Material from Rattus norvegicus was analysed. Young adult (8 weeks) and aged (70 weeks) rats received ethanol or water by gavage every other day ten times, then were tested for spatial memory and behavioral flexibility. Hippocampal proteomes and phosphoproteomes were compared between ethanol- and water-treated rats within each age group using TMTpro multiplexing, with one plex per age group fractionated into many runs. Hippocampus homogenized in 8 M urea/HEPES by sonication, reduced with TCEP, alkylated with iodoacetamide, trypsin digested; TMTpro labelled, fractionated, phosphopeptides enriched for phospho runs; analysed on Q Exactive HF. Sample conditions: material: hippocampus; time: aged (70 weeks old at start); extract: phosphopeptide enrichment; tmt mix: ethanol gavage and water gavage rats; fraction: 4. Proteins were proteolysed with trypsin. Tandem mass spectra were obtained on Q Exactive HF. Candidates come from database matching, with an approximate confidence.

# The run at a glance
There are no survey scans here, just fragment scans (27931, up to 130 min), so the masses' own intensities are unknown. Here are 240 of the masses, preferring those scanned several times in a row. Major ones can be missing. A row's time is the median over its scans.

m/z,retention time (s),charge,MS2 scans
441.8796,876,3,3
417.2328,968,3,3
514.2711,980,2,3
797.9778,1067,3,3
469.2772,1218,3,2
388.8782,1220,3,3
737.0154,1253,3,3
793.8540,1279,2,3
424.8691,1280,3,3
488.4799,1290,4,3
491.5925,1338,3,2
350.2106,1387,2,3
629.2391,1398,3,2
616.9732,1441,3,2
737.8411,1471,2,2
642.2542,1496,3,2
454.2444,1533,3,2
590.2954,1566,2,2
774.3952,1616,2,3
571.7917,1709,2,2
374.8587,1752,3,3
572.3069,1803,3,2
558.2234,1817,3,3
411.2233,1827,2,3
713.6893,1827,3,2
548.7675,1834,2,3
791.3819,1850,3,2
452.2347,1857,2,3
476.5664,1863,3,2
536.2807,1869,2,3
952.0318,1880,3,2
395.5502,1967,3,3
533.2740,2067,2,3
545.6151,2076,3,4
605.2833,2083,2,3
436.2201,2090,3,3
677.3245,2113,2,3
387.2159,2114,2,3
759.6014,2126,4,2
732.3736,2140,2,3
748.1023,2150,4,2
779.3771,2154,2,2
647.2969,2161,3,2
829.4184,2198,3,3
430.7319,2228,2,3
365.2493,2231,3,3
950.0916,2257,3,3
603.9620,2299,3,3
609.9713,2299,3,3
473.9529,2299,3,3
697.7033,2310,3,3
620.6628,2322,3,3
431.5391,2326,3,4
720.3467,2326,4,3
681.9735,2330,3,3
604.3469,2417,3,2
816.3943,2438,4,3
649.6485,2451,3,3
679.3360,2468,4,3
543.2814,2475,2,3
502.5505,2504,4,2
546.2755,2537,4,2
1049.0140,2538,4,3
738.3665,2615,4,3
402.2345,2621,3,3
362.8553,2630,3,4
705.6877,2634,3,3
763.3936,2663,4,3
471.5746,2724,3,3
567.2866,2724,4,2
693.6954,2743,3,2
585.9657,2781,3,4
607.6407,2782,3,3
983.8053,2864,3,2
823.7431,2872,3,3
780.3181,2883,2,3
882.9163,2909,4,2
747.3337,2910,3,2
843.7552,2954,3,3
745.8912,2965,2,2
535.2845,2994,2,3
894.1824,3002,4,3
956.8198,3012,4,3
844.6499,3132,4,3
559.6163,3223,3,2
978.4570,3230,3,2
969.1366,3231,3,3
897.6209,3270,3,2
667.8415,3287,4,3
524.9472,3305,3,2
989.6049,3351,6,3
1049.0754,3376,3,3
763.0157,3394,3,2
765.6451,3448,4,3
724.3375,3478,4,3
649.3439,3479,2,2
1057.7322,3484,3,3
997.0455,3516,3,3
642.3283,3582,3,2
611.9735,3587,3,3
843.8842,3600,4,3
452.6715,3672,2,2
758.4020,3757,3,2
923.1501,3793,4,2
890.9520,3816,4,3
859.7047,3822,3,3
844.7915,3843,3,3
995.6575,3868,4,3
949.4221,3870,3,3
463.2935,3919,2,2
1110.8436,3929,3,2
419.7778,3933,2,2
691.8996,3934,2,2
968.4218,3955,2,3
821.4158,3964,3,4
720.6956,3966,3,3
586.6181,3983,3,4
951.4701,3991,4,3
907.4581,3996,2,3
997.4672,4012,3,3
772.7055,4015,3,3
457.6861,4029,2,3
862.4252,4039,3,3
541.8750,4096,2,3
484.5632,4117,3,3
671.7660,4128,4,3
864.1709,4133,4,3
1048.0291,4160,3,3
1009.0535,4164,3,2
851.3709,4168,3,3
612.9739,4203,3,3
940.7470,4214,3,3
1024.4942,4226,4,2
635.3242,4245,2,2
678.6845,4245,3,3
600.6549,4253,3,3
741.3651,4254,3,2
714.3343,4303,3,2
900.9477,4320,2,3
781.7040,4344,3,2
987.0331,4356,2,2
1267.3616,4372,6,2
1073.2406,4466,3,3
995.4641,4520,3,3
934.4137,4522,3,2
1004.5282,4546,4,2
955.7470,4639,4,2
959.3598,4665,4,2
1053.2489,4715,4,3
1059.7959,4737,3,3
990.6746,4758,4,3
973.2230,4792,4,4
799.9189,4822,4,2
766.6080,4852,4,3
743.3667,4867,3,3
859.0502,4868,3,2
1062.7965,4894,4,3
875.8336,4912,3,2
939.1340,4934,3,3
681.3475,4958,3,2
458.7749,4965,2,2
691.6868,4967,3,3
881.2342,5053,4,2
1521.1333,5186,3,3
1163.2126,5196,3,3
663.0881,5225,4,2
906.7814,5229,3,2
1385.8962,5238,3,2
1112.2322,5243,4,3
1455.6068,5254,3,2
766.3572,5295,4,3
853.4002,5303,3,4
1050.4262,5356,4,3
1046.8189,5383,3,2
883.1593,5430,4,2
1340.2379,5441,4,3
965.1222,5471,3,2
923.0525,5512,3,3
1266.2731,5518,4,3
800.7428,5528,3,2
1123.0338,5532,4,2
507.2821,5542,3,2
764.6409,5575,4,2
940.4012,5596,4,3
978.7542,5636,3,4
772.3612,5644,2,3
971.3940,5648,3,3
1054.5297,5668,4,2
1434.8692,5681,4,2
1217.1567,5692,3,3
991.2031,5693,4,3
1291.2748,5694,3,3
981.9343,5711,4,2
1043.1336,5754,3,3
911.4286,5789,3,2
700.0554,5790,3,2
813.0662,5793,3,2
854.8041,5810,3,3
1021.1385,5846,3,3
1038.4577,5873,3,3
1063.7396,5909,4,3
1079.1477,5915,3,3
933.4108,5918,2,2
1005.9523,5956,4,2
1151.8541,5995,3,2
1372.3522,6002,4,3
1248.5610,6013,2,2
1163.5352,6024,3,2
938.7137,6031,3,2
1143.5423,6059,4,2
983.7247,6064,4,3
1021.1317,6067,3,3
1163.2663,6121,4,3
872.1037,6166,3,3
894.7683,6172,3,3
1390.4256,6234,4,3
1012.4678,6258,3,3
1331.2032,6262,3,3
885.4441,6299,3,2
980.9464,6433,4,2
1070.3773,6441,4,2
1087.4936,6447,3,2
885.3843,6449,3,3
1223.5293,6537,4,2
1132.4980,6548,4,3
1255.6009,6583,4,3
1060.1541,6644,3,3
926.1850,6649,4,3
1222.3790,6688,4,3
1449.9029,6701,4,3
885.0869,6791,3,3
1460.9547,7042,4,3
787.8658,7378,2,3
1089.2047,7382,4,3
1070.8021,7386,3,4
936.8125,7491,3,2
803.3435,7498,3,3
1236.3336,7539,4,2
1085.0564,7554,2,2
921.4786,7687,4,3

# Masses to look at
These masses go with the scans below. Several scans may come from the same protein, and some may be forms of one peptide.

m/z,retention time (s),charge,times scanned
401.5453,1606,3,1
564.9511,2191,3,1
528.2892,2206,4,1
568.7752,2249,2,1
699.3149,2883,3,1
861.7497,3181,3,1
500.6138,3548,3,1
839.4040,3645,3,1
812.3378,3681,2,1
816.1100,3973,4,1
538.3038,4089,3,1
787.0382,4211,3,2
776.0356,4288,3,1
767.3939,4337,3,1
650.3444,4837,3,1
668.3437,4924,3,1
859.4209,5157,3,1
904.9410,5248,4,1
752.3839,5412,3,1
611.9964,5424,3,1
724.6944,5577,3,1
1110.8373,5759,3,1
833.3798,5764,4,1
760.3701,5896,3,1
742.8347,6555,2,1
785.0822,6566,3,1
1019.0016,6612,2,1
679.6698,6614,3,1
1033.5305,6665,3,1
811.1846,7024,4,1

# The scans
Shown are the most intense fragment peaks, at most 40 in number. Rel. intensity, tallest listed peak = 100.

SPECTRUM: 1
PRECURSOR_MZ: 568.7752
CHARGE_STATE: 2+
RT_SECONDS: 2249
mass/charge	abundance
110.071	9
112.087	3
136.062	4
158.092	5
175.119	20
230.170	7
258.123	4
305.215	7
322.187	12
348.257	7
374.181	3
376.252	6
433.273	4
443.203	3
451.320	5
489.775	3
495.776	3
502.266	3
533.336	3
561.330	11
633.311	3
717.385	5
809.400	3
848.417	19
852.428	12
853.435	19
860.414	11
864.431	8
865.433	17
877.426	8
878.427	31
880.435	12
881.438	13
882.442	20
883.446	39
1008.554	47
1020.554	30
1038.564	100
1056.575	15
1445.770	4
Interpreted peaks: 175.12: y1 +R, 322.19: y2 +F, 376.25: b1 +(+304.21)-A, 433.27: b2 +G, 561.33: b3 +Q, 158.09: y1-NH3, 717.39: b5-H3PO4, 348.26: a1, 533.34: a3, 112.09: imm R-NH3, 305.22: tag ion
Sequences that fit:
#1 (+304.21)-AGQSS(+79.97)FR (tentative, 55%)
#2 (+304.21)-AGQS(+79.97)SFR (doubtful, 35%)
The site of the modification is ambiguous.
Protein: Paralemmin A kinase anchor protein (Pakap, A0A8I6A5A3)

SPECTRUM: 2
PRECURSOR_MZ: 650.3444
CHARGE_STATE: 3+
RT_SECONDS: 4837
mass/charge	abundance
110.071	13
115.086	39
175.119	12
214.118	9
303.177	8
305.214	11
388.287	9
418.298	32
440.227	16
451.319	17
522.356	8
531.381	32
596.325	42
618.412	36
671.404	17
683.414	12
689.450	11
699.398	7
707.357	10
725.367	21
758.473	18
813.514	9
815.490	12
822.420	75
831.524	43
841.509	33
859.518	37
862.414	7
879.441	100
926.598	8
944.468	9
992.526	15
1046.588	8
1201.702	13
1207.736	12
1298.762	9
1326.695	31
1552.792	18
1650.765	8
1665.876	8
Interpreted peaks: 175.12: y1 +R, 303.18: y2 +Q, 596.33: y5 +GVH, 725.37: y6 +E, 822.42: y7 +P, 879.44: y8 +G, 440.23: y8^2+, 992.53: y9 +I, 418.30: b1 +(+304.21)-I, 531.38: b2 +L, 618.41: b3 +S, 689.45: b4 +A, 707.36: y6-H2O, 862.41: y8-NH3, 758.47: b5-H3PO4, 859.52: b6-H3PO4, 110.07: imm H, 305.21: tag ion
Sequences that fit:
#1 (+304.21)-ILSAS(+79.97)TIGPEGVHQR (leaning, 80%)
#2 (+304.21)-ILSAST(+79.97)IGPEGVHQR (doubtful, 20%)
The site of the modification is ambiguous.
Protein: Paralemmin A kinase anchor protein (Pakap, A0A8I6A5A3)

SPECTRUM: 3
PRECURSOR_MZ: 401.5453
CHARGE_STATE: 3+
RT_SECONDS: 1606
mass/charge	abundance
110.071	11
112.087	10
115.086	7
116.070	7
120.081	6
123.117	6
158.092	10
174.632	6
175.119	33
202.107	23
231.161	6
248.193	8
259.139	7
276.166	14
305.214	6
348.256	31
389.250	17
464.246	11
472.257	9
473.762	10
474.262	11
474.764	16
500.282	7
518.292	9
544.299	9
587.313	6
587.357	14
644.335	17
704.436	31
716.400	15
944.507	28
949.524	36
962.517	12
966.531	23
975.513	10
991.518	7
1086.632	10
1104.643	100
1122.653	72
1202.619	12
Interpreted peaks: 175.12: y1 +R, 276.17: y2 +T, 389.25: y3 +L, 518.29: y4 +E, 231.16: b1^2+ +(+304.21)-R, 158.09: y1-NH3, 259.14: y2-NH3, 500.28: y4-H2O, 587.31: y5-H3PO4, 644.34: y6-H3PO4, 587.36: b3-H3PO4, 716.40: b4-H3PO4, 1202.62: precursor, 112.09: imm R-NH3, 305.21: tag ion
Sequences that fit:
#1 (+304.21)-RGS(+79.97)ELTR (confident, 98%)
Protein: DENN domain containing 2A (Dennd2a, A0ABK0LYI0)

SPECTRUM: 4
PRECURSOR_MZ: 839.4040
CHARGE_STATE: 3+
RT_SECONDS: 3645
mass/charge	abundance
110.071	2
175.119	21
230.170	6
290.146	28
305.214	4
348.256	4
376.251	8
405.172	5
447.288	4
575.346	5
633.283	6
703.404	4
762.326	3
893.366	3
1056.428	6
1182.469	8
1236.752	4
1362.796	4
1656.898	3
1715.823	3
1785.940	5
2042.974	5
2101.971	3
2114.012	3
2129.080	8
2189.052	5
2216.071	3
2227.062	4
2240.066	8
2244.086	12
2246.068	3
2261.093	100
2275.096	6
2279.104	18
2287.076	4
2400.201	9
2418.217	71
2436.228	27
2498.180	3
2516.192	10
Interpreted peaks: 175.12: y1 +R, 290.15: y2 +N(+0.98), 405.17: y3 +D, 633.28: y5 +VE, 762.33: y6 +E, 893.37: y7 +M, 376.25: b1 +(+304.21)-A, 447.29: b2 +A, 575.35: b3 +Q, 703.40: b4 +Q, 1236.75: b6 +TK(+304.21), 2227.06: b14, 1362.80: b8-H2O, 348.26: a1, 2516.19: precursor, 305.21: tag ion
Sequences that fit:
#1 (+304.21)-AAQQTK(+304.21)GSY(+79.97)MEVEDN(+0.98)R (leaning, 70%)
Protein: Aquaporin-4 (Aqp4, P47863), if the peptide is right

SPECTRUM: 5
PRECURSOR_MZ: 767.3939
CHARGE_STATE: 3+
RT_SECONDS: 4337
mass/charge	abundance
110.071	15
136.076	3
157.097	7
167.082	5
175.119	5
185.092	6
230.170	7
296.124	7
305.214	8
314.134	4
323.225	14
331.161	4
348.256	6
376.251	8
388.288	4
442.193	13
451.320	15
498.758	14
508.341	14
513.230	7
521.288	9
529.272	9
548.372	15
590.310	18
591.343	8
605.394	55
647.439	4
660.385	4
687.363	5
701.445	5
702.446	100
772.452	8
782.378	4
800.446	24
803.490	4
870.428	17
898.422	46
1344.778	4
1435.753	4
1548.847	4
Interpreted peaks: 451.32: y1 +K(+304.21), 508.34: y2 +G, 605.39: y3 +P, 702.45: y4 +P, 803.49: y5 +T, 521.29: b2 +(+304.21)-TD, 898.42: b5 +S(+79.97)PL, 590.31: b3-H3PO4, 687.36: b4-H3PO4, 800.45: b5-H3PO4, 870.43: a5, 157.10: PS-CO internal, 167.08: PS-H2O internal, 185.09: PS internal, 296.12: PSE-H2O internal, 314.13: PSE internal, 442.19: PSEQ internal, 513.23: PSEQA internal, 305.21: tag ion
Sequences that fit:
#1 (+304.21)-TDS(+79.97)PLPSEQASTPPGK(+304.21) (confident, 99%)
Protein: Transmembrane protein 115 (Predicted) (Tmem115, A6I2X2)

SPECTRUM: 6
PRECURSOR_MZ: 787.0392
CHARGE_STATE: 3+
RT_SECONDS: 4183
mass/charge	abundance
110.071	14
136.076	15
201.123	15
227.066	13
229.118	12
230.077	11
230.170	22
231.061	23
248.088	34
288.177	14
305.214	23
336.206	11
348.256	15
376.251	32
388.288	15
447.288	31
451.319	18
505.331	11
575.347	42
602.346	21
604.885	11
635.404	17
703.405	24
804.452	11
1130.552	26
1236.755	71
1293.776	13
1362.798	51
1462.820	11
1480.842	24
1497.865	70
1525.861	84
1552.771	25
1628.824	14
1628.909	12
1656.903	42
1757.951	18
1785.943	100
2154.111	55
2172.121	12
Interpreted peaks: 248.09: y2 +DN, 376.25: b1 +(+304.21)-A, 447.29: b2 +A, 575.35: b3 +Q, 703.41: b4 +Q, 804.45: b5 +T, 1236.76: b6 +K(+304.21), 1293.78: b7 +G, 230.08: y2-H2O, 231.06: y2-NH3, 1362.80: b8-H3PO4, 1525.86: b9-H3PO4, 1656.90: b10-H3PO4, 1785.94: b11-H3PO4, 348.26: a1, 201.12: EV-CO internal, 229.12: EV internal, 136.08: imm Y, 305.21: tag ion
Sequences that fit:
#1 (+304.21)-AAQQTK(+304.21)GS(+79.97)YMEVEDN (confident, 99%)
Protein: Aquaporin-4 (Aqp4, P47863)

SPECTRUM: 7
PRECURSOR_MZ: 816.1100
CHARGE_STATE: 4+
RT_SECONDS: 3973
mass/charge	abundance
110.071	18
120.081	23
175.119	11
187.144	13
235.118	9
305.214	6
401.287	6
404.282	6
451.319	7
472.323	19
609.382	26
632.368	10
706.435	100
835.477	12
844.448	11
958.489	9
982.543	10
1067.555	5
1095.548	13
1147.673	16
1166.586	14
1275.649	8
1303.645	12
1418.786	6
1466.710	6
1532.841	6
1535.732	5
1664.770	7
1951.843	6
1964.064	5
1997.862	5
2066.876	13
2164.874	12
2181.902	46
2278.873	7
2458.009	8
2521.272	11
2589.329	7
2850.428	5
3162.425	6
Interpreted peaks: 175.12: y1 +R, 401.29: y3 +II, 472.32: y4 +A, 609.38: y5 +H, 706.44: y6 +P, 835.48: y7 +E, 982.54: y8 +F, 404.28: b1 +(+304.21)-V, 632.37: b3 +NN, 844.45: b5 +PD, 958.49: b6 +N, 1095.55: b7 +H, 1166.59: b8 +A, 1303.65: b9 +H, 1466.71: b10 +Y, 1997.86: y17-H3PO4, 1535.73: b11-H3PO4, 1664.77: b12-H3PO4, 1951.84: b15-H3PO4, 2066.88: b16-H3PO4, 2181.90: b17-H3PO4, 2458.01: b19-H3PO4, 1067.56: a7, 1275.65: a9, 235.12: PH internal, 110.07: imm H, 120.08: imm F, 305.21: tag ion
Sequences that fit:
#1 (+304.21)-VNNPDNHAHYS(+79.97)EGDDDDFEPHAIIR (confident, 99%)
Protein: Mitogen-activated protein kinase kinase kinase kinase (Map4k5, A0A8I6AJ75)

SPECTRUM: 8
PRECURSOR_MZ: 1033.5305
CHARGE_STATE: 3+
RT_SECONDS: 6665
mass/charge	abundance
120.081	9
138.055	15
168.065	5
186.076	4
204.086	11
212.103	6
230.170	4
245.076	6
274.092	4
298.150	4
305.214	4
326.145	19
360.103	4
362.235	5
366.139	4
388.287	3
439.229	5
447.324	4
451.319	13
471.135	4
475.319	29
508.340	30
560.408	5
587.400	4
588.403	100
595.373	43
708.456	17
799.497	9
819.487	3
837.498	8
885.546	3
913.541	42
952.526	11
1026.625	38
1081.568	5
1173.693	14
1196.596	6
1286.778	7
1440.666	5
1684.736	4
Interpreted peaks: 451.32: y1 +K(+304.21), 508.34: y2 +G, 595.37: y3 +S, 708.46: y4 +L, 837.50: y5 +E, 952.53: y6 +D, 1081.57: y7 +E, 1196.60: y8 +D, 1440.67: y10 +DE, 1684.74: y12 +DE, 362.24: b1 +(+304.21)-G, 475.32: b2 +I, 588.40: b3 +I, 799.50: b5 +PN, 913.54: b6 +N, 1026.63: b7 +L, 1173.69: b8 +F, 1286.78: b9 +L, 819.49: y5-H2O, 447.32: a2, 560.41: a3, 885.55: a6, 212.10: PN internal, 245.08: DE internal, 326.15: PNN internal, 360.10: DED internal, 439.23: IPNN internal, 120.08: imm F, 305.21: tag ion
Sequences that fit:
#1 (+304.21)-GIIPNNLFLQDEDEDEDELSGK(+304.21) (confident, 99%)
Protein: Wolframin ER transmembrane glycoprotein (Wfs1, E9PT53)

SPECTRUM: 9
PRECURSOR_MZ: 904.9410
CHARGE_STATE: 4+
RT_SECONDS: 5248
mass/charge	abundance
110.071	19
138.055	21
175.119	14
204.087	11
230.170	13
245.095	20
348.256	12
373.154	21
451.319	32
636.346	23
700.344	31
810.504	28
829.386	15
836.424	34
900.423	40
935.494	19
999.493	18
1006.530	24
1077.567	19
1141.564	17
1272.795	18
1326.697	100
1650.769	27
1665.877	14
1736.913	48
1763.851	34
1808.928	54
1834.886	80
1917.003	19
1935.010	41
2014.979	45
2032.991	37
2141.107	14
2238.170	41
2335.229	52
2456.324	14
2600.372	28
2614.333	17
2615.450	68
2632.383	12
Interpreted peaks: 175.12: y1 +R, 700.34: y6, 829.39: y7 +E, 900.42: y8 +A, 999.49: y9 +V, 1141.56: y11 +AA, 1650.77: b12, 1763.85: b13 +L, 1834.89: b14 +A, 2032.99: b16 +PT, 636.35: y6-CH4SO, 836.42: y8-CH4SO, 935.49: y9-CH4SO, 1006.53: y10-CH4SO, 1077.57: y11-CH4SO, 1326.70: b10-H3PO4, 1665.88: b13-H3PO4, 1736.91: b14-H3PO4, 1935.01: b16-H3PO4, 2014.98: b16-H2O, 245.10: PM(+15.99) internal, 373.15: PM(+15.99)Q internal
Sequences that fit:
#1 (+304.21)-LGAEEERPGT(+79.97)PELAPTPM(+15.99)QAAAVAEPM(+15.99)PSPR (fairly confident, 90%)
Protein: SH3 and multiple ankyrin repeat domains protein 3 (Shank3, Q9JLU4)

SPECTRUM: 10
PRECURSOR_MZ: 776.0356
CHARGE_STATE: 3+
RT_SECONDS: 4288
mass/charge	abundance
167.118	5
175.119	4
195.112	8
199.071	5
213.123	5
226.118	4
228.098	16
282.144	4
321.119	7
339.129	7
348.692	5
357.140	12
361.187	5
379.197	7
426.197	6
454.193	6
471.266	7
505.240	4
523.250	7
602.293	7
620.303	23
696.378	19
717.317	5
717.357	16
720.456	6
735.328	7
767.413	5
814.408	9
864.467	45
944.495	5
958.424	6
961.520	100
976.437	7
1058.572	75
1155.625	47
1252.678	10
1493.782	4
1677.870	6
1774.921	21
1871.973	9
Interpreted peaks: 175.12: y1 +R, 471.27: y4 +PQA, 696.38: y6 +PQ, 348.69: y6^2+, 767.41: y7 +A, 864.47: y8 +P, 961.52: y9 +P, 1058.57: y10 +P, 1155.63: y11 +P, 1252.68: y12 +P, 1493.78: y15 +PSG, 1677.87: y17 +PS, 1774.92: y18 +P, 1871.97: y19 +P, 944.50: y9-NH3, 199.07: b2-H3PO4, 357.14: b4-H3PO4, 454.19: b5-H3PO4, 735.33: b8-H3PO4, 976.44: b11-H3PO4, 167.12: PP-CO internal, 195.11: PP internal, 226.12: PQ internal, 282.14: PPS internal, 379.20: PPPS internal, 426.20: PSPSG internal, 523.25: PPSPSG internal
Sequences that fit:
#1 (+42.01)-S(+79.97)SGTPPPSPSGPPPPPAPQPQAR (tentative, 50%)
#2 (+42.01)-SSGT(+79.97)PPPSPSGPPPPPAPQPQAR (doubtful, 30%)
#3 (+42.01)-SS(+79.97)GTPPPSPSGPPPPPAPQPQAR (doubtful, 15%)
The site of the modification is ambiguous.
Protein: Wolframin ER transmembrane glycoprotein (Wfs1, E9PT53)

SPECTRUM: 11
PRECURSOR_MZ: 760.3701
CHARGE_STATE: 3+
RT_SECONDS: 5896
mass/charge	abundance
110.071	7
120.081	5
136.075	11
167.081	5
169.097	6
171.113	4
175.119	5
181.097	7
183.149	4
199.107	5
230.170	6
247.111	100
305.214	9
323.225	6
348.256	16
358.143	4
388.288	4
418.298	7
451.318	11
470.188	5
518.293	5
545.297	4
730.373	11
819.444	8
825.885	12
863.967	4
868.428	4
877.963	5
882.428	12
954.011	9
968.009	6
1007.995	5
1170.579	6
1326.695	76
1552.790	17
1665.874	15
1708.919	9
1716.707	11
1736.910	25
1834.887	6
Interpreted peaks: 247.11: y2 +PM, 418.30: b1 +(+304.21)-L, 545.30: b7^2+, 825.89: b12^2+, 882.43: b13^2+ +L, 1834.89: b14 +A, 1716.71: y15-NH3, 1326.70: b10-H3PO4, 1552.79: b12-H3PO4, 1665.87: b13-H3PO4, 1736.91: b14-H3PO4, 968.01: b16-H3PO4^2+, 1008.00: b16-H2O^2+, 169.10: AP internal, 171.11: PT-CO internal, 181.10: PT-H2O internal, 199.11: PT internal, 305.21: tag ion
Sequences that fit:
#1 (+304.21)-LGAEEERPGT(+79.97)PELAPTPM (fairly confident, 90%)
Protein: SH3 and multiple ankyrin repeat domains protein 3 (Shank3, Q9JLU4)

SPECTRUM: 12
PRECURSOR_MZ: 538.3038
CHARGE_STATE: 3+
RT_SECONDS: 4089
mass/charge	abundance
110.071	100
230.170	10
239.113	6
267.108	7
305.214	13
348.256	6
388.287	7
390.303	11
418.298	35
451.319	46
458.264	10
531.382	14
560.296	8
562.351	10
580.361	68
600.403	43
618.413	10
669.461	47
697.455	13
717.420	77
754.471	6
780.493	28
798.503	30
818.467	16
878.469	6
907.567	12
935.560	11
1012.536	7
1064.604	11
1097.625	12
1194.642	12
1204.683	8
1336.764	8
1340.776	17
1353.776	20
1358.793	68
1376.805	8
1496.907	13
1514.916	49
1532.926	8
Interpreted peaks: 451.32: y1 +K(+304.21), 580.36: y2 +E, 717.42: y3 +H, 818.47: y4 +T, 458.26: y5^2+ +P, 418.30: b1 +(+304.21)-L, 531.38: b2 +L, 562.35: y2-H2O, 1097.63: y7-H3PO4, 600.40: b3-H3PO4, 697.46: b4-H3PO4, 798.50: b5-H3PO4, 878.47: b5-H2O, 935.56: b6-H3PO4, 1064.60: b7-H3PO4, 390.30: a1, 239.11: TH internal, 267.11: HE internal, 110.07: imm H, 305.21: tag ion
Sequences that fit:
#1 (+304.21)-LLS(+79.97)PTHEK(+304.21) (confident, 99%)
Protein: Ubiquitin carboxyl-terminal hydrolase 10 (Usp10, Q3KR59)

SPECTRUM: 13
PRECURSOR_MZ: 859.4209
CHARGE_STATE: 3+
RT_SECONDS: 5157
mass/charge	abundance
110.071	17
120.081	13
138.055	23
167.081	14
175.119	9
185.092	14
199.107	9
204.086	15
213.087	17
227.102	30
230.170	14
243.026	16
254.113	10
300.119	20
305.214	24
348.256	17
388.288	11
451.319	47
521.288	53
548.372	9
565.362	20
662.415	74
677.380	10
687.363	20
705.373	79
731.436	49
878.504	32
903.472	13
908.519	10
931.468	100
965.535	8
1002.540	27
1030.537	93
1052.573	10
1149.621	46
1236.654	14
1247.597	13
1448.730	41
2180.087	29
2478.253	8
Interpreted peaks: 451.32: y1 +K(+304.21), 565.36: y2 +N, 662.42: y3 +P, 1247.60: y8, 521.29: b2 +(+304.21)-SE, 705.37: b4 +PS, 931.47: b6 +PE, 1030.54: b7 +V, 731.44: y4-H3PO4, 878.50: y5-H3PO4, 965.54: y6-H3PO4, 1052.57: y7-H3PO4, 1149.62: y8-H3PO4, 1236.65: y9-H3PO4, 1448.73: y11-H3PO4, 687.36: b4-H2O, 677.38: a4, 903.47: a6, 1002.54: a7, 167.08: PS-H2O internal, 185.09: PS internal, 199.11: EP-CO internal, 213.09: PD internal, 227.10: EP internal, 300.12: PDS internal, 120.08: imm F, 305.21: tag ion
Sequences that fit:
#1 (+304.21)-SEPSPEVPDSPSSFS(+79.97)PNK(+304.21) (confident, 99%)
Protein: NHS-like 1 (Nhsl1, A0A8I6ASC1)

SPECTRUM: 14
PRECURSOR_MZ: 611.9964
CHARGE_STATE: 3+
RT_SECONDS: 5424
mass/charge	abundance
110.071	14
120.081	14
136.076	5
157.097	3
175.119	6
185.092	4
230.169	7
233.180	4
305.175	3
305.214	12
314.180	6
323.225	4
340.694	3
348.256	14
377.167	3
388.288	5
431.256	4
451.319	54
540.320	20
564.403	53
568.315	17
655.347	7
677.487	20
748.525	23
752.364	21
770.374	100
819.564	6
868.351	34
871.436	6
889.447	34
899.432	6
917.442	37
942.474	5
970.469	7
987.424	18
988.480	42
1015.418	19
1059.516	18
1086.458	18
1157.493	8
Interpreted peaks: 451.32: y1 +K(+304.21), 564.40: y2 +L, 677.49: y3 +I, 748.53: y4 +A, 819.56: y5 +A, 377.17: b4^2+, 868.35: b5 +D, 1015.42: b6 +F, 1086.46: b7 +A, 1157.49: b8 +A, 431.26: b2-H3PO4, 568.32: b3-H3PO4, 655.35: b4-H3PO4, 770.37: b5-H3PO4, 917.44: b6-H3PO4, 988.48: b7-H3PO4, 1059.52: b8-H3PO4, 987.42: a6, 110.07: imm H, 120.08: imm F, 305.21: tag ion
Sequences that fit:
#1 (+304.21)-GS(+79.97)HSDFAAILK(+304.21) (fairly confident, 90%)
#2 (+304.21)-GSHS(+79.97)DFAAILK(+304.21) (doubtful, 10%)
The site of the modification is ambiguous.
Protein: Mitogen-activated protein kinase kinase kinase 13 (Map3k13, F7FMK8)

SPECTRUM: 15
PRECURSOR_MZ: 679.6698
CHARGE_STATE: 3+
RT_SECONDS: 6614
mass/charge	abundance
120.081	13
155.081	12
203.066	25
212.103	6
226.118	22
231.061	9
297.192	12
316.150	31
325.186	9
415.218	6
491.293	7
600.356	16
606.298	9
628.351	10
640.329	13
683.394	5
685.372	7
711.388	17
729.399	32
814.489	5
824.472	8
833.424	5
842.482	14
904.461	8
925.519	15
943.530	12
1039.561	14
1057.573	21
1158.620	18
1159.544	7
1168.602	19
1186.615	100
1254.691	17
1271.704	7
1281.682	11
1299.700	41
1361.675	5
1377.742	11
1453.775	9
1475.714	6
Interpreted peaks: 491.29: b1 +(+304.21)-W, 628.35: b2 +H, 729.40: b3 +T, 842.48: b4 +L, 943.53: b5 +T, 1057.57: b6 +N, 1186.62: b7 +E, 1299.70: b8 +I, 1453.78: b10 +PG, 203.07: y2-H3PO4, 316.15: y3-H3PO4, 415.22: y4-H3PO4, 640.33: y7-H3PO4, 711.39: b3-H2O, 824.47: b4-H2O, 925.52: b5-H2O, 1039.56: b6-H2O, 1168.60: b7-H2O, 1281.68: b8-H2O, 600.36: a2, 814.49: a4, 1158.62: a7, 1271.70: a8, 155.08: PG internal, 226.12: PGA internal, 325.19: PGAV internal
Sequences that fit:
#1 (+304.21)-WHTLTNEIPGAVLS(+79.97)D (tentative, 50%)
#2 (+304.21)-WHTLTNELPGAVLS(+79.97)D (tentative, 50%)
I/L variants: identical fragment masses.
Protein: Double C2-like domain-containing protein beta (Doc2b, P70610)

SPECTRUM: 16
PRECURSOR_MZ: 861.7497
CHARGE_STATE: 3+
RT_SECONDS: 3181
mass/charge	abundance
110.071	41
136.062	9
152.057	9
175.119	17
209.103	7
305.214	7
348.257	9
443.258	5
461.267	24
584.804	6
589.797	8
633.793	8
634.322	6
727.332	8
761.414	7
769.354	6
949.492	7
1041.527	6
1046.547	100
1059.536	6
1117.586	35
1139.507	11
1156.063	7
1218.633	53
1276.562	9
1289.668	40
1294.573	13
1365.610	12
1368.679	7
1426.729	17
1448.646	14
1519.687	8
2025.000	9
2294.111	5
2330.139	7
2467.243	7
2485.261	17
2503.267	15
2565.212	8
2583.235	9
Interpreted peaks: 175.12: y1 +R, 761.41: y7, 949.49: y9 +TS, 1046.55: y10 +P, 1117.59: y11 +A, 1218.63: y12 +T, 1289.67: y13 +A, 1426.73: y14 +H, 2025.00: y21, 727.33: b4, 1294.57: b10, 1365.61: b11 +A, 769.35: b13^2+ +TA, 461.27: b2-H3PO4, 1059.54: b9-H3PO4, 1139.51: b9-H2O, 1276.56: b10-H2O, 634.32: b11-H3PO4^2+, 1368.68: b12-H3PO4, 1448.65: b12-H2O, 1519.69: b13-H2O, 2583.24: precursor, 209.10: HA internal, 110.07: imm H, 305.21: tag ion
Sequences that fit:
#1 (+304.21)-SS(+79.97)PASQAGSHATAPTSGSTVLER (leaning, 70%)
#2 (+304.21)-S(+79.97)SPASQAGSHATAPTSGSTVLER (doubtful, 15%)
The site of the modification is ambiguous.
Protein: NHS-like 1 (Nhsl1, A0A8I6ASC1)

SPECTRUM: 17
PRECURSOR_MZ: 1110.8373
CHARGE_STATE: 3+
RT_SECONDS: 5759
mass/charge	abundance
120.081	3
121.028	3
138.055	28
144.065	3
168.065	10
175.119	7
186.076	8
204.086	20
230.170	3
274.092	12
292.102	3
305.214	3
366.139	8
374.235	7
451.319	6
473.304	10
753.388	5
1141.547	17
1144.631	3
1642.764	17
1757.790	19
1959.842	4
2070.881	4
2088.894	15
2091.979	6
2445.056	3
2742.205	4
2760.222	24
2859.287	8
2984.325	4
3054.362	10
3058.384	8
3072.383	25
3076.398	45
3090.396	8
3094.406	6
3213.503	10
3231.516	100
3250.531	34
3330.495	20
Interpreted peaks: 175.12: y1 +R, 753.39: y6, 1141.55: y10, 1642.76: y14, 1757.79: y15 +D, 1959.84: y17 +SD, 2088.89: y18 +E, 2445.06: y21 +LQD, 2760.22: y24 +PAF, 2859.29: y25 +V, 2070.88: y18-H2O, 2742.21: y24-H2O, 473.30: b2-H3PO4, 1144.63: b8-H3PO4, 2091.98: b16-H3PO4, 3058.38: b25-H3PO4, 3330.50: precursor, 120.08: imm F, 305.21: tag ion
Sequences that fit:
#1 (+304.21)-S(+79.97)VPAFLQDESDDRETDTASESSYQLR (fairly confident, 90%)
Protein: Synaptotagmin-like protein 2 (Sytl2, A0A8I6AM63)

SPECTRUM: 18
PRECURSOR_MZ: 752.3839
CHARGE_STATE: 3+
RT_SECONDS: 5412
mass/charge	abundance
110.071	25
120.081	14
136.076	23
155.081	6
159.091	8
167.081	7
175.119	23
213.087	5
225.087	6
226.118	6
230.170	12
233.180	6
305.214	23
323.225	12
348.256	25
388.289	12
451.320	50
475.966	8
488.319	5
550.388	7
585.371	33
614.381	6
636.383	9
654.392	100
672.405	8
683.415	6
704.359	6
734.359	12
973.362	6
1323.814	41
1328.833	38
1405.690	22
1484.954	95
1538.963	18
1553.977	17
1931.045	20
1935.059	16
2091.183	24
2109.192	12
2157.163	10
Interpreted peaks: none made
Sequences that fit: no peptide assigned

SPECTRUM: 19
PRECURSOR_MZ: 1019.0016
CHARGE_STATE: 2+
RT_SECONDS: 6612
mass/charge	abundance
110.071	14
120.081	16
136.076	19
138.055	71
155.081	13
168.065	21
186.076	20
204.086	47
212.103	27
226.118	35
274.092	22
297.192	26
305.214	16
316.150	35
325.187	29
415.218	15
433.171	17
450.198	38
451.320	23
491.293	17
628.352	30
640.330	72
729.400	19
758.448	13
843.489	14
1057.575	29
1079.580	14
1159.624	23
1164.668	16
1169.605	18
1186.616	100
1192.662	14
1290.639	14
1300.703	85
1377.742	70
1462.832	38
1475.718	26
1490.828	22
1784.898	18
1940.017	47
Interpreted peaks: 491.29: b1 +(+304.21)-W, 628.35: b2 +H, 729.40: b3 +T, 1057.58: b6 +LTN, 1186.62: b7 +E, 316.15: y3-H3PO4, 415.22: y4-H3PO4, 640.33: y7-H3PO4, 226.12: PGA internal, 325.19: PGAV internal, 110.07: imm H, 305.21: tag ion
Sequences that fit:
#1 (+304.21)-WHTLTNEIPGAVLS(+79.97)D (tentative, 50%)
#2 (+304.21)-WHTLTNELPGAVLS(+79.97)D (tentative, 50%)
I/L variants: identical fragment masses.
Protein: Double C2-like domain-containing protein beta (Doc2b, P70610)

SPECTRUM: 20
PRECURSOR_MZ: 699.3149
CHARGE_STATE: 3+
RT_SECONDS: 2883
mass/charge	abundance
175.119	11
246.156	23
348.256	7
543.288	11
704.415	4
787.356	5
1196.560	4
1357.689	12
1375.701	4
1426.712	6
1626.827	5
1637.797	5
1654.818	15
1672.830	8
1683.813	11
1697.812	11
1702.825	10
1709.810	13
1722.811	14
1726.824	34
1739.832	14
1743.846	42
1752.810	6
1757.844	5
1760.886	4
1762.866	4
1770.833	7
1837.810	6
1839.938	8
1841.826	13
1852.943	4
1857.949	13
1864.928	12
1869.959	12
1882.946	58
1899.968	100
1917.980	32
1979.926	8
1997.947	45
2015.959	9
Interpreted peaks: 175.12: y1 +R, 246.16: y2 +A, 704.42: b3 +(+304.21)-GWR, 543.29: y5-H3PO4, 787.36: y7-H3PO4, 1357.69: b9-H3PO4, 1752.81: b12-H3PO4
Sequences that fit:
#1 (+304.21)-GWRPSS(+79.97)REDS(+79.97)VEAR (tentative, 45%)
#2 (+304.21)-GWRPS(+79.97)SREDS(+79.97)VEAR (tentative, 40%)
The site of the modification is ambiguous.
Protein: Chromogranin-A (Chga, P10354)

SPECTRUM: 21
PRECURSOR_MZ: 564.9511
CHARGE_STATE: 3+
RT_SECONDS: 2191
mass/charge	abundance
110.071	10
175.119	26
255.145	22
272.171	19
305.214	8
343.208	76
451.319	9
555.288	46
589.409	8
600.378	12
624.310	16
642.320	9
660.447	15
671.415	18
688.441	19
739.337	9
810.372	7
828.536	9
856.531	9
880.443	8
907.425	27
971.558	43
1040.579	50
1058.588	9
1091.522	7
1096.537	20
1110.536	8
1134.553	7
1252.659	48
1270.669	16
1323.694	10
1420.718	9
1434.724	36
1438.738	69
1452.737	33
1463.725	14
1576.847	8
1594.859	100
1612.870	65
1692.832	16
Interpreted peaks: 175.12: y1 +R, 272.17: y2 +P, 343.21: y3 +A, 555.29: y5 +PD, 688.44: b4, 856.53: b6 +PA, 971.56: b7 +D, 255.15: y2-NH3, 624.31: y6-H3PO4, 739.34: y7-H3PO4, 810.37: y8-H3PO4, 907.43: y9-H3PO4, 1134.55: y12-H3PO4, 600.38: b3-NH3, 671.42: b4-NH3, 1040.58: b8-H3PO4, 1252.66: b10-H3PO4, 1323.69: b11-H3PO4, 589.41: a3, 660.45: a4, 828.54: a6, 1692.83: precursor, 305.21: tag ion
Sequences that fit:
#1 (+304.21)-RGVAPADS(+79.97)PDAPR (confident, 99%)
Protein: Ankyrin repeat and IBR domain-containing protein 1 (Ankib1, D4A731)

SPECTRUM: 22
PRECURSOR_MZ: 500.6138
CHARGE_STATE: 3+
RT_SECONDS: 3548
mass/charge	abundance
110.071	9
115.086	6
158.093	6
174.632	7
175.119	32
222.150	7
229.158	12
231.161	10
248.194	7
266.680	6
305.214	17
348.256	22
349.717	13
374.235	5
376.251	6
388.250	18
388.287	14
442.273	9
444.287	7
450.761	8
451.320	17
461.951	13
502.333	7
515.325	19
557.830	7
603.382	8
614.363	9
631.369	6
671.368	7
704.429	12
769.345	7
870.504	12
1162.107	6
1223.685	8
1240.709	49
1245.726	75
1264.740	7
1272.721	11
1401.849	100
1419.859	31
Interpreted peaks: 175.12: y1 +R, 502.33: y4 +LTL, 603.38: y5 +T, 704.43: y6 +T, 231.16: b1^2+ +(+304.21)-R, 266.68: b2^2+ +A, 158.09: y1-NH3, 870.50: y8-H3PO4, 515.33: b2-NH3, 349.72: b4-H3PO4^2+, 450.76: b6-H3PO4^2+, 557.83: b8-H3PO4^2+, 305.21: tag ion
Sequences that fit:
#1 (+304.21)-RAPS(+79.97)TTLTLR (confident, 99%)
Protein: SH3 and multiple ankyrin repeat domains protein 3 (Shank3, Q9JLU4)

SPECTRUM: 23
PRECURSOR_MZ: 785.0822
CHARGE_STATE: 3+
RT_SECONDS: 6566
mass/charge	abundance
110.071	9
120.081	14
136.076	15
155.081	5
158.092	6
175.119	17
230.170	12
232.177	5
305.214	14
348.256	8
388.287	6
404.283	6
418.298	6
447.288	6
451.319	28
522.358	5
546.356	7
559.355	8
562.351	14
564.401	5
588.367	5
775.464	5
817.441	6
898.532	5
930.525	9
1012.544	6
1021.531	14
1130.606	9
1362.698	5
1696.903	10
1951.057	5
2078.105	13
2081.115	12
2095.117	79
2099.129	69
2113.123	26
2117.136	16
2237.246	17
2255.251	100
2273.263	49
Interpreted peaks: 175.12: y1 +R, 559.36: y5, 817.44: y7 +EE, 930.53: y8 +L, 1130.61: y10 +AE, 1362.70: y12 +MT, 158.09: y1-NH3, 447.29: b3-H3PO4^2+, 1696.90: b10-H3PO4, 305.21: tag ion
Sequences that fit:
#1 (+304.21)-SK(+304.21)S(+79.97)MTAELEELASIR (tentative, 60%)
#2 (+304.21)-S(+79.97)K(+304.21)SMTAELEELASIR (doubtful, 30%)
The site of the modification is ambiguous.
Protein: SH3 and multiple ankyrin repeat domains protein 3 (Shank3, Q9JLU4)

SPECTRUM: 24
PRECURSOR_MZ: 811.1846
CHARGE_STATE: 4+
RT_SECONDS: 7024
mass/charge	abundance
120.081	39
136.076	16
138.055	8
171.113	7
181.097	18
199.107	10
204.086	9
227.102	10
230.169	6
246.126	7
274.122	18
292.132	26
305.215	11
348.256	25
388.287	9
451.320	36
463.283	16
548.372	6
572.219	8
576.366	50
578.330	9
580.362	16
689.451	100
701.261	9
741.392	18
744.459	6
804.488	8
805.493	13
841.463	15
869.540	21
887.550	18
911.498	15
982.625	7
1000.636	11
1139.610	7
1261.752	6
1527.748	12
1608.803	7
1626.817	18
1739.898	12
Interpreted peaks: 292.13: y2 +C(+57.02)L, 1261.75: y8, 463.28: b2 +(+304.21)-SA, 576.37: b3 +L, 689.45: b4 +L, 887.55: b6 +PT, 1000.64: b7 +I, 274.12: y2-H2O, 869.54: b6-H2O, 982.63: b7-H2O, 548.37: a3, 572.22: PETED internal, 701.26: PETEDE internal, 744.46: PDK(+304.21)V internal, 305.22: tag ion
Sequences that fit:
#1 (+304.21)-SALLPTIPETEDEIS(+79.97)PDK(+304.21)VILC(+57.02)L (fairly confident, 85%)
#2 (+304.21)-SALLPTIPET(+79.97)EDEISPDK(+304.21)VILC(+57.02)L (doubtful, 5%)
The site of the modification is ambiguous.
Protein: Protein cereblon (Crbn, Q56AP7)

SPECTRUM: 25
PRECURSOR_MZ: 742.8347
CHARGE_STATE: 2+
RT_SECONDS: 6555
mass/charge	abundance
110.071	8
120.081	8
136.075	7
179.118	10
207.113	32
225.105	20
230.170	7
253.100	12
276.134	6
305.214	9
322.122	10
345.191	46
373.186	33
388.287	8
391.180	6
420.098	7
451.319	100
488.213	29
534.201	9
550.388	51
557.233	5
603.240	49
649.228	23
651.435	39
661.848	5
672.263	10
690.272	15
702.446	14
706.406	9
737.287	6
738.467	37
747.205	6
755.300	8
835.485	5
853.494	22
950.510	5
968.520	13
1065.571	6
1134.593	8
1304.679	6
Interpreted peaks: none made
Sequences that fit: no confident match

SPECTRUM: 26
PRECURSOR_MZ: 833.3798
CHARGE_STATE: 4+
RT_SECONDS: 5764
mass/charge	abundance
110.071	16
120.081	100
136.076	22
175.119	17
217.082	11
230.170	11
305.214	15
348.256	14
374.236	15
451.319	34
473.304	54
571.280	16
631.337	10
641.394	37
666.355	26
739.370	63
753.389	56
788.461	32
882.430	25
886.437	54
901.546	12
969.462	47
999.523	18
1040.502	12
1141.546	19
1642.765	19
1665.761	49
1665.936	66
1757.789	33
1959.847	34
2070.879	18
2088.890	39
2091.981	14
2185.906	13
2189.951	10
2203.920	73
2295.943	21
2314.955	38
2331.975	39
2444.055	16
The same neutral mass as scan 17, in a different charge state and at about the same time. Shared peaks include that scan's y1, y6, y10, y14, y15, y17 and y18.
Interpreted peaks: 175.12: y1 +R, 666.36: y5, 753.39: y6 +S, 882.43: y7 +E, 969.46: y8 +S, 1040.50: y9 +A, 1141.55: y10 +T, 1642.77: y14, 1757.79: y15 +D, 1959.85: y17 +SD, 2088.89: y18 +E, 2203.92: y19 +D, 2331.98: y20 +Q, 571.28: b2 +(+304.21)-S(+79.97)V, 739.37: b4 +PA, 886.44: b5 +F, 999.52: b6 +L, 2189.95: b16, 2070.88: y18-H2O, 2185.91: y19-H2O, 2314.96: y20-NH3, 473.30: b2-H3PO4, 641.39: b4-H3PO4, 788.46: b5-H3PO4, 901.55: b6-H3PO4, 2091.98: b16-H3PO4, 217.08: ES internal, 120.08: imm F, 136.08: imm Y, 305.21: tag ion
Sequences that fit:
#1 (+304.21)-S(+79.97)VPAFLQDESDDRETDTASESSYQLR (confident, 99%)
Protein: Synaptotagmin-like protein 2 (Sytl2, A0A8I6AM63)

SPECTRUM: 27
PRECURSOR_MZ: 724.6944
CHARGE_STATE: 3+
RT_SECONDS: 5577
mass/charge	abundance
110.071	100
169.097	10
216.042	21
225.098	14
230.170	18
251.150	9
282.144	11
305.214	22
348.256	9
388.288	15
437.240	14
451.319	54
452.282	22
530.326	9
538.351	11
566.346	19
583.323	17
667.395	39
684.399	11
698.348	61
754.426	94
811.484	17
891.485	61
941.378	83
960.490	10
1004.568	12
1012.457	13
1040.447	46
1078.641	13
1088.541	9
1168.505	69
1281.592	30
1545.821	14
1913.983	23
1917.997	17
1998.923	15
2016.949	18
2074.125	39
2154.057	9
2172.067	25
Interpreted peaks: 451.32: y1 +K(+304.21), 566.35: y2 +D, 667.40: y3 +T, 754.43: y4 +S, 891.49: y5 +H, 1004.57: y6 +L, 452.28: b1 +(+304.21)-F, 583.32: b2 +M, 698.35: b3 +D, 941.38: b4 +Y(+79.97), 1040.45: b5 +V, 1168.51: b6 +Q, 1281.59: b7 +L, 437.24: y5-H2O^2+, 1012.46: a5, 2172.07: precursor, 225.10: HS internal, 251.15: LH internal, 110.07: imm H, 216.04: imm Y(ph), 305.21: tag ion
Sequences that fit:
#1 (+304.21)-FMDY(+79.97)VQLHSTDK(+304.21) (confident, 99%)
Protein: SH3 and multiple ankyrin repeat domains protein 3 (Shank3, Q9JLU4)

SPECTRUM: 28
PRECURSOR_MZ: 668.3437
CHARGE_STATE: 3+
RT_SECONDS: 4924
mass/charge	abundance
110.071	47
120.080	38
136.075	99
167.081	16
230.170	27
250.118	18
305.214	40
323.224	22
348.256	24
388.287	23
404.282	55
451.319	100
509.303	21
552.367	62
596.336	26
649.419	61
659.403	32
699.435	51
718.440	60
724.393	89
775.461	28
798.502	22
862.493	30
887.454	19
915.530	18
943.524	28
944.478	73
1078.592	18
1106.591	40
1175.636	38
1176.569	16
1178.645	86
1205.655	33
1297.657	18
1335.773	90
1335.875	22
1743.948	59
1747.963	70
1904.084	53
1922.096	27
Interpreted peaks: 451.32: y1 +K(+304.21), 552.37: y2 +T, 649.42: y3 +P, 509.30: b2 +(+304.21)-GF, 596.34: b3 +S, 724.39: b4 +Q, 887.45: b5 +Y, 944.48: b6 +G, 718.44: y4-H3PO4, 775.46: y5-H3PO4, 862.49: y6-H3PO4, 120.08: imm F, 136.08: imm Y, 305.21: tag ion
Sequences that fit:
#1 (+304.21)-GFSQYGVSGS(+79.97)PTK(+304.21) (fairly confident, 95%)
#2 (+304.21)-GFSQYGVS(+79.97)GSPTK(+304.21) (doubtful, 5%)
The site of the modification is ambiguous.
Protein: Meiosis regulator for oocyte development (Mios, D3Z9C0)

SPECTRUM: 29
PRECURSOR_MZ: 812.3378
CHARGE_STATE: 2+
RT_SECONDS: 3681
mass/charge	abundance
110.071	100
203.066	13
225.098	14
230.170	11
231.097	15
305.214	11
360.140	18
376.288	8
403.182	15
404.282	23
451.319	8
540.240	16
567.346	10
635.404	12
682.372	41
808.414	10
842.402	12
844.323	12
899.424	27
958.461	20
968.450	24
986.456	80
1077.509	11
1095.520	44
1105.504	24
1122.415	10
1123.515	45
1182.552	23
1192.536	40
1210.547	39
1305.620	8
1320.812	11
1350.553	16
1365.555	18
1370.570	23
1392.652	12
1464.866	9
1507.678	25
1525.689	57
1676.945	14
Interpreted peaks: 404.28: b1 +(+304.21)-V, 567.35: b2 +Y, 682.37: b3 +D, 842.40: b4 +C(+57.02), 899.42: b5 +G, 986.46: b6 +S, 1123.52: b7 +H, 1210.55: b8 +S, 203.07: y2-H3PO4, 403.18: y4-H3PO4, 540.24: y5-H3PO4, 844.32: y8-H3PO4, 1122.42: y10-H3PO4, 968.45: b6-H2O, 1105.50: b7-H2O, 1192.54: b8-H2O, 1305.62: b9-H2O, 1392.65: b10-H3PO4, 376.29: a1, 958.46: a6, 1095.52: a7, 1182.55: a8, 225.10: SH internal, 110.07: imm H, 305.21: tag ion
Sequences that fit:
#1 (+304.21)-VYDC(+57.02)GSHSLS(+79.97)D (confident, 98%)
Protein: SLIT and NTRK-like family, member 1 (Slitrk1, D3Z8D8)

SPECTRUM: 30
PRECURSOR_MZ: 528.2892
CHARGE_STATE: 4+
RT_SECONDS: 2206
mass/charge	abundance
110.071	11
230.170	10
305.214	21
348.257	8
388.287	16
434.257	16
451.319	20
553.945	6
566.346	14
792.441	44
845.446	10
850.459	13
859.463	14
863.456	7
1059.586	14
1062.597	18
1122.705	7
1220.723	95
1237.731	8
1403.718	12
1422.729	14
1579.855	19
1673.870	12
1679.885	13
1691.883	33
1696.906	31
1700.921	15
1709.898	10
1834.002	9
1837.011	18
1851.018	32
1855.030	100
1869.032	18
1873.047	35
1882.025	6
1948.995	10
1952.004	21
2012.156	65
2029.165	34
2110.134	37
Interpreted peaks: 451.32: y1 +K(+304.21), 566.35: y2 +D, 792.44: y4 +PE, 434.26: b1 +(+304.21)-E, 553.95: b8^3+, 1220.72: b5-H3PO4, 2110.13: precursor, 305.21: tag ion
Sequences that fit:
#1 (+304.21)-EERK(+304.21)S(+79.97)PEDK(+304.21) (confident, 99%)
Protein: SH3 and multiple ankyrin repeat domains protein 3 (Shank3, Q9JLU4)

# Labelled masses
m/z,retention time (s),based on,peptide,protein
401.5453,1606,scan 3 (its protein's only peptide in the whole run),(+304.21)-RGS(+79.97)ELTR,Dennd2a (rests on one peptide)
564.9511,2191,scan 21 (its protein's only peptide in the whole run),(+304.21)-RGVAPADS(+79.97)PDAPR,Ankib1 (rests on one peptide)
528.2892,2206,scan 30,(+304.21)-EERK(+304.21)S(+79.97)PEDK(+304.21),Shank3
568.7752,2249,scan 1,(+304.21)-AGQSS(+79.97)FR (site uncertain),Pakap
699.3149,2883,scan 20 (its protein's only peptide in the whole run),(+304.21)-GWRPSS(+79.97)REDS(+79.97)VEAR (site uncertain),Chga (rests on one peptide)
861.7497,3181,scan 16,(+304.21)-SS(+79.97)PASQAGSHATAPTSGSTVLER (site uncertain),Nhsl1
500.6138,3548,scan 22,(+304.21)-RAPS(+79.97)TTLTLR,Shank3
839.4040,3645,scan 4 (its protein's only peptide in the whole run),(+304.21)-AAQQTK(+304.21)GSY(+79.97)MEVEDN(+0.98)R (uncertain),"Aqp4, if the peptide is right (rests on one peptide)"
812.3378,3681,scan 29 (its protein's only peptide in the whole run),(+304.21)-VYDC(+57.02)GSHSLS(+79.97)D,Slitrk1 (rests on one peptide)
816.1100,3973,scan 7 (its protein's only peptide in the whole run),(+304.21)-VNNPDNHAHYS(+79.97)EGDDDDFEPHAIIR,Map4k5 (rests on one peptide)
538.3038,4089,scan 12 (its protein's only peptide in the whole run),(+304.21)-LLS(+79.97)PTHEK(+304.21),Usp10 (rests on one peptide)
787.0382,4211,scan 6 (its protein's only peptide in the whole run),(+304.21)-AAQQTK(+304.21)GS(+79.97)YMEVEDN,Aqp4 (rests on one peptide)
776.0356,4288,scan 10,(+42.01)-S(+79.97)SGTPPPSPSGPPPPPAPQPQAR (site uncertain),Wfs1
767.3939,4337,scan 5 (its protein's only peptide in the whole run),(+304.21)-TDS(+79.97)PLPSEQASTPPGK(+304.21),Tmem115 (rests on one peptide)
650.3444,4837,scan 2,(+304.21)-ILSAS(+79.97)TIGPEGVHQR (site uncertain),Pakap
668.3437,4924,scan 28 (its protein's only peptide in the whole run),(+304.21)-GFSQYGVSGS(+79.97)PTK(+304.21) (site uncertain),Mios (rests on one peptide)
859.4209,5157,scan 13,(+304.21)-SEPSPEVPDSPSSFS(+79.97)PNK(+304.21),Nhsl1
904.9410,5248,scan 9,(+304.21)-LGAEEERPGT(+79.97)PELAPTPM(+15.99)QAAAVAEPM(+15.99)PSPR,Shank3
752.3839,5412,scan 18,unlabelled,-
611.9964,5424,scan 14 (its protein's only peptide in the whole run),(+304.21)-GS(+79.97)HSDFAAILK(+304.21) (site uncertain),Map3k13 (rests on one peptide)
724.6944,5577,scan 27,(+304.21)-FMDY(+79.97)VQLHSTDK(+304.21),Shank3
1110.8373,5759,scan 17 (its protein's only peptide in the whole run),(+304.21)-S(+79.97)VPAFLQDESDDRETDTASESSYQLR,Sytl2 (rests on one peptide)
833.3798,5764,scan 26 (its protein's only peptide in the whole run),(+304.21)-S(+79.97)VPAFLQDESDDRETDTASESSYQLR,Sytl2 (rests on one peptide)
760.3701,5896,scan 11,(+304.21)-LGAEEERPGT(+79.97)PELAPTPM,Shank3
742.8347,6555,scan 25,unlabelled,-
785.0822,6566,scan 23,(+304.21)-SK(+304.21)S(+79.97)MTAELEELASIR (site uncertain),Shank3
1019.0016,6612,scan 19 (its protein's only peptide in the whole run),(+304.21)-WHTLTNEIPGAVLS(+79.97)D (I or L uncertain),Doc2b (rests on one peptide)
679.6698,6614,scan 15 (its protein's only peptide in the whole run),(+304.21)-WHTLTNEIPGAVLS(+79.97)D (I or L uncertain),Doc2b (rests on one peptide)
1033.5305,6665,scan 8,(+304.21)-GIIPNNLFLQDEDEDEDELSGK(+304.21),Wfs1
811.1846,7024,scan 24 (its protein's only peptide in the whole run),(+304.21)-SALLPTIPETEDEIS(+79.97)PDK(+304.21)VILC(+57.02)L (site uncertain),Crbn (rests on one peptide)

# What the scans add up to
- Scans 1 and 2: 2 peptides of Paralemmin A kinase anchor protein (Pakap, A0A8I6A5A3). These scans cover residues 153-167 and 208-214 of its 1299 residues.
- Scans 8 and 10: 2 peptides of Wolframin ER transmembrane glycoprotein (Wfs1, E9PT53). These scans cover residues 55-77 and 311-332 of its 943 residues.
- Scans 9, 11, 22, 23, 27 and 30: 6 peptides of SH3 and multiple ankyrin repeat domains protein 3 (Shank3, Q9JLU4). These scans cover residues 119-130, 682-706, 1185-1193 and 1226-1256 of its 1740 residues.
- Scans 13 and 16: 2 peptides of NHS-like 1 (Nhsl1, A0A8I6ASC1). These scans cover residues 1314-1336 and 1525-1542 of its 1667 residues.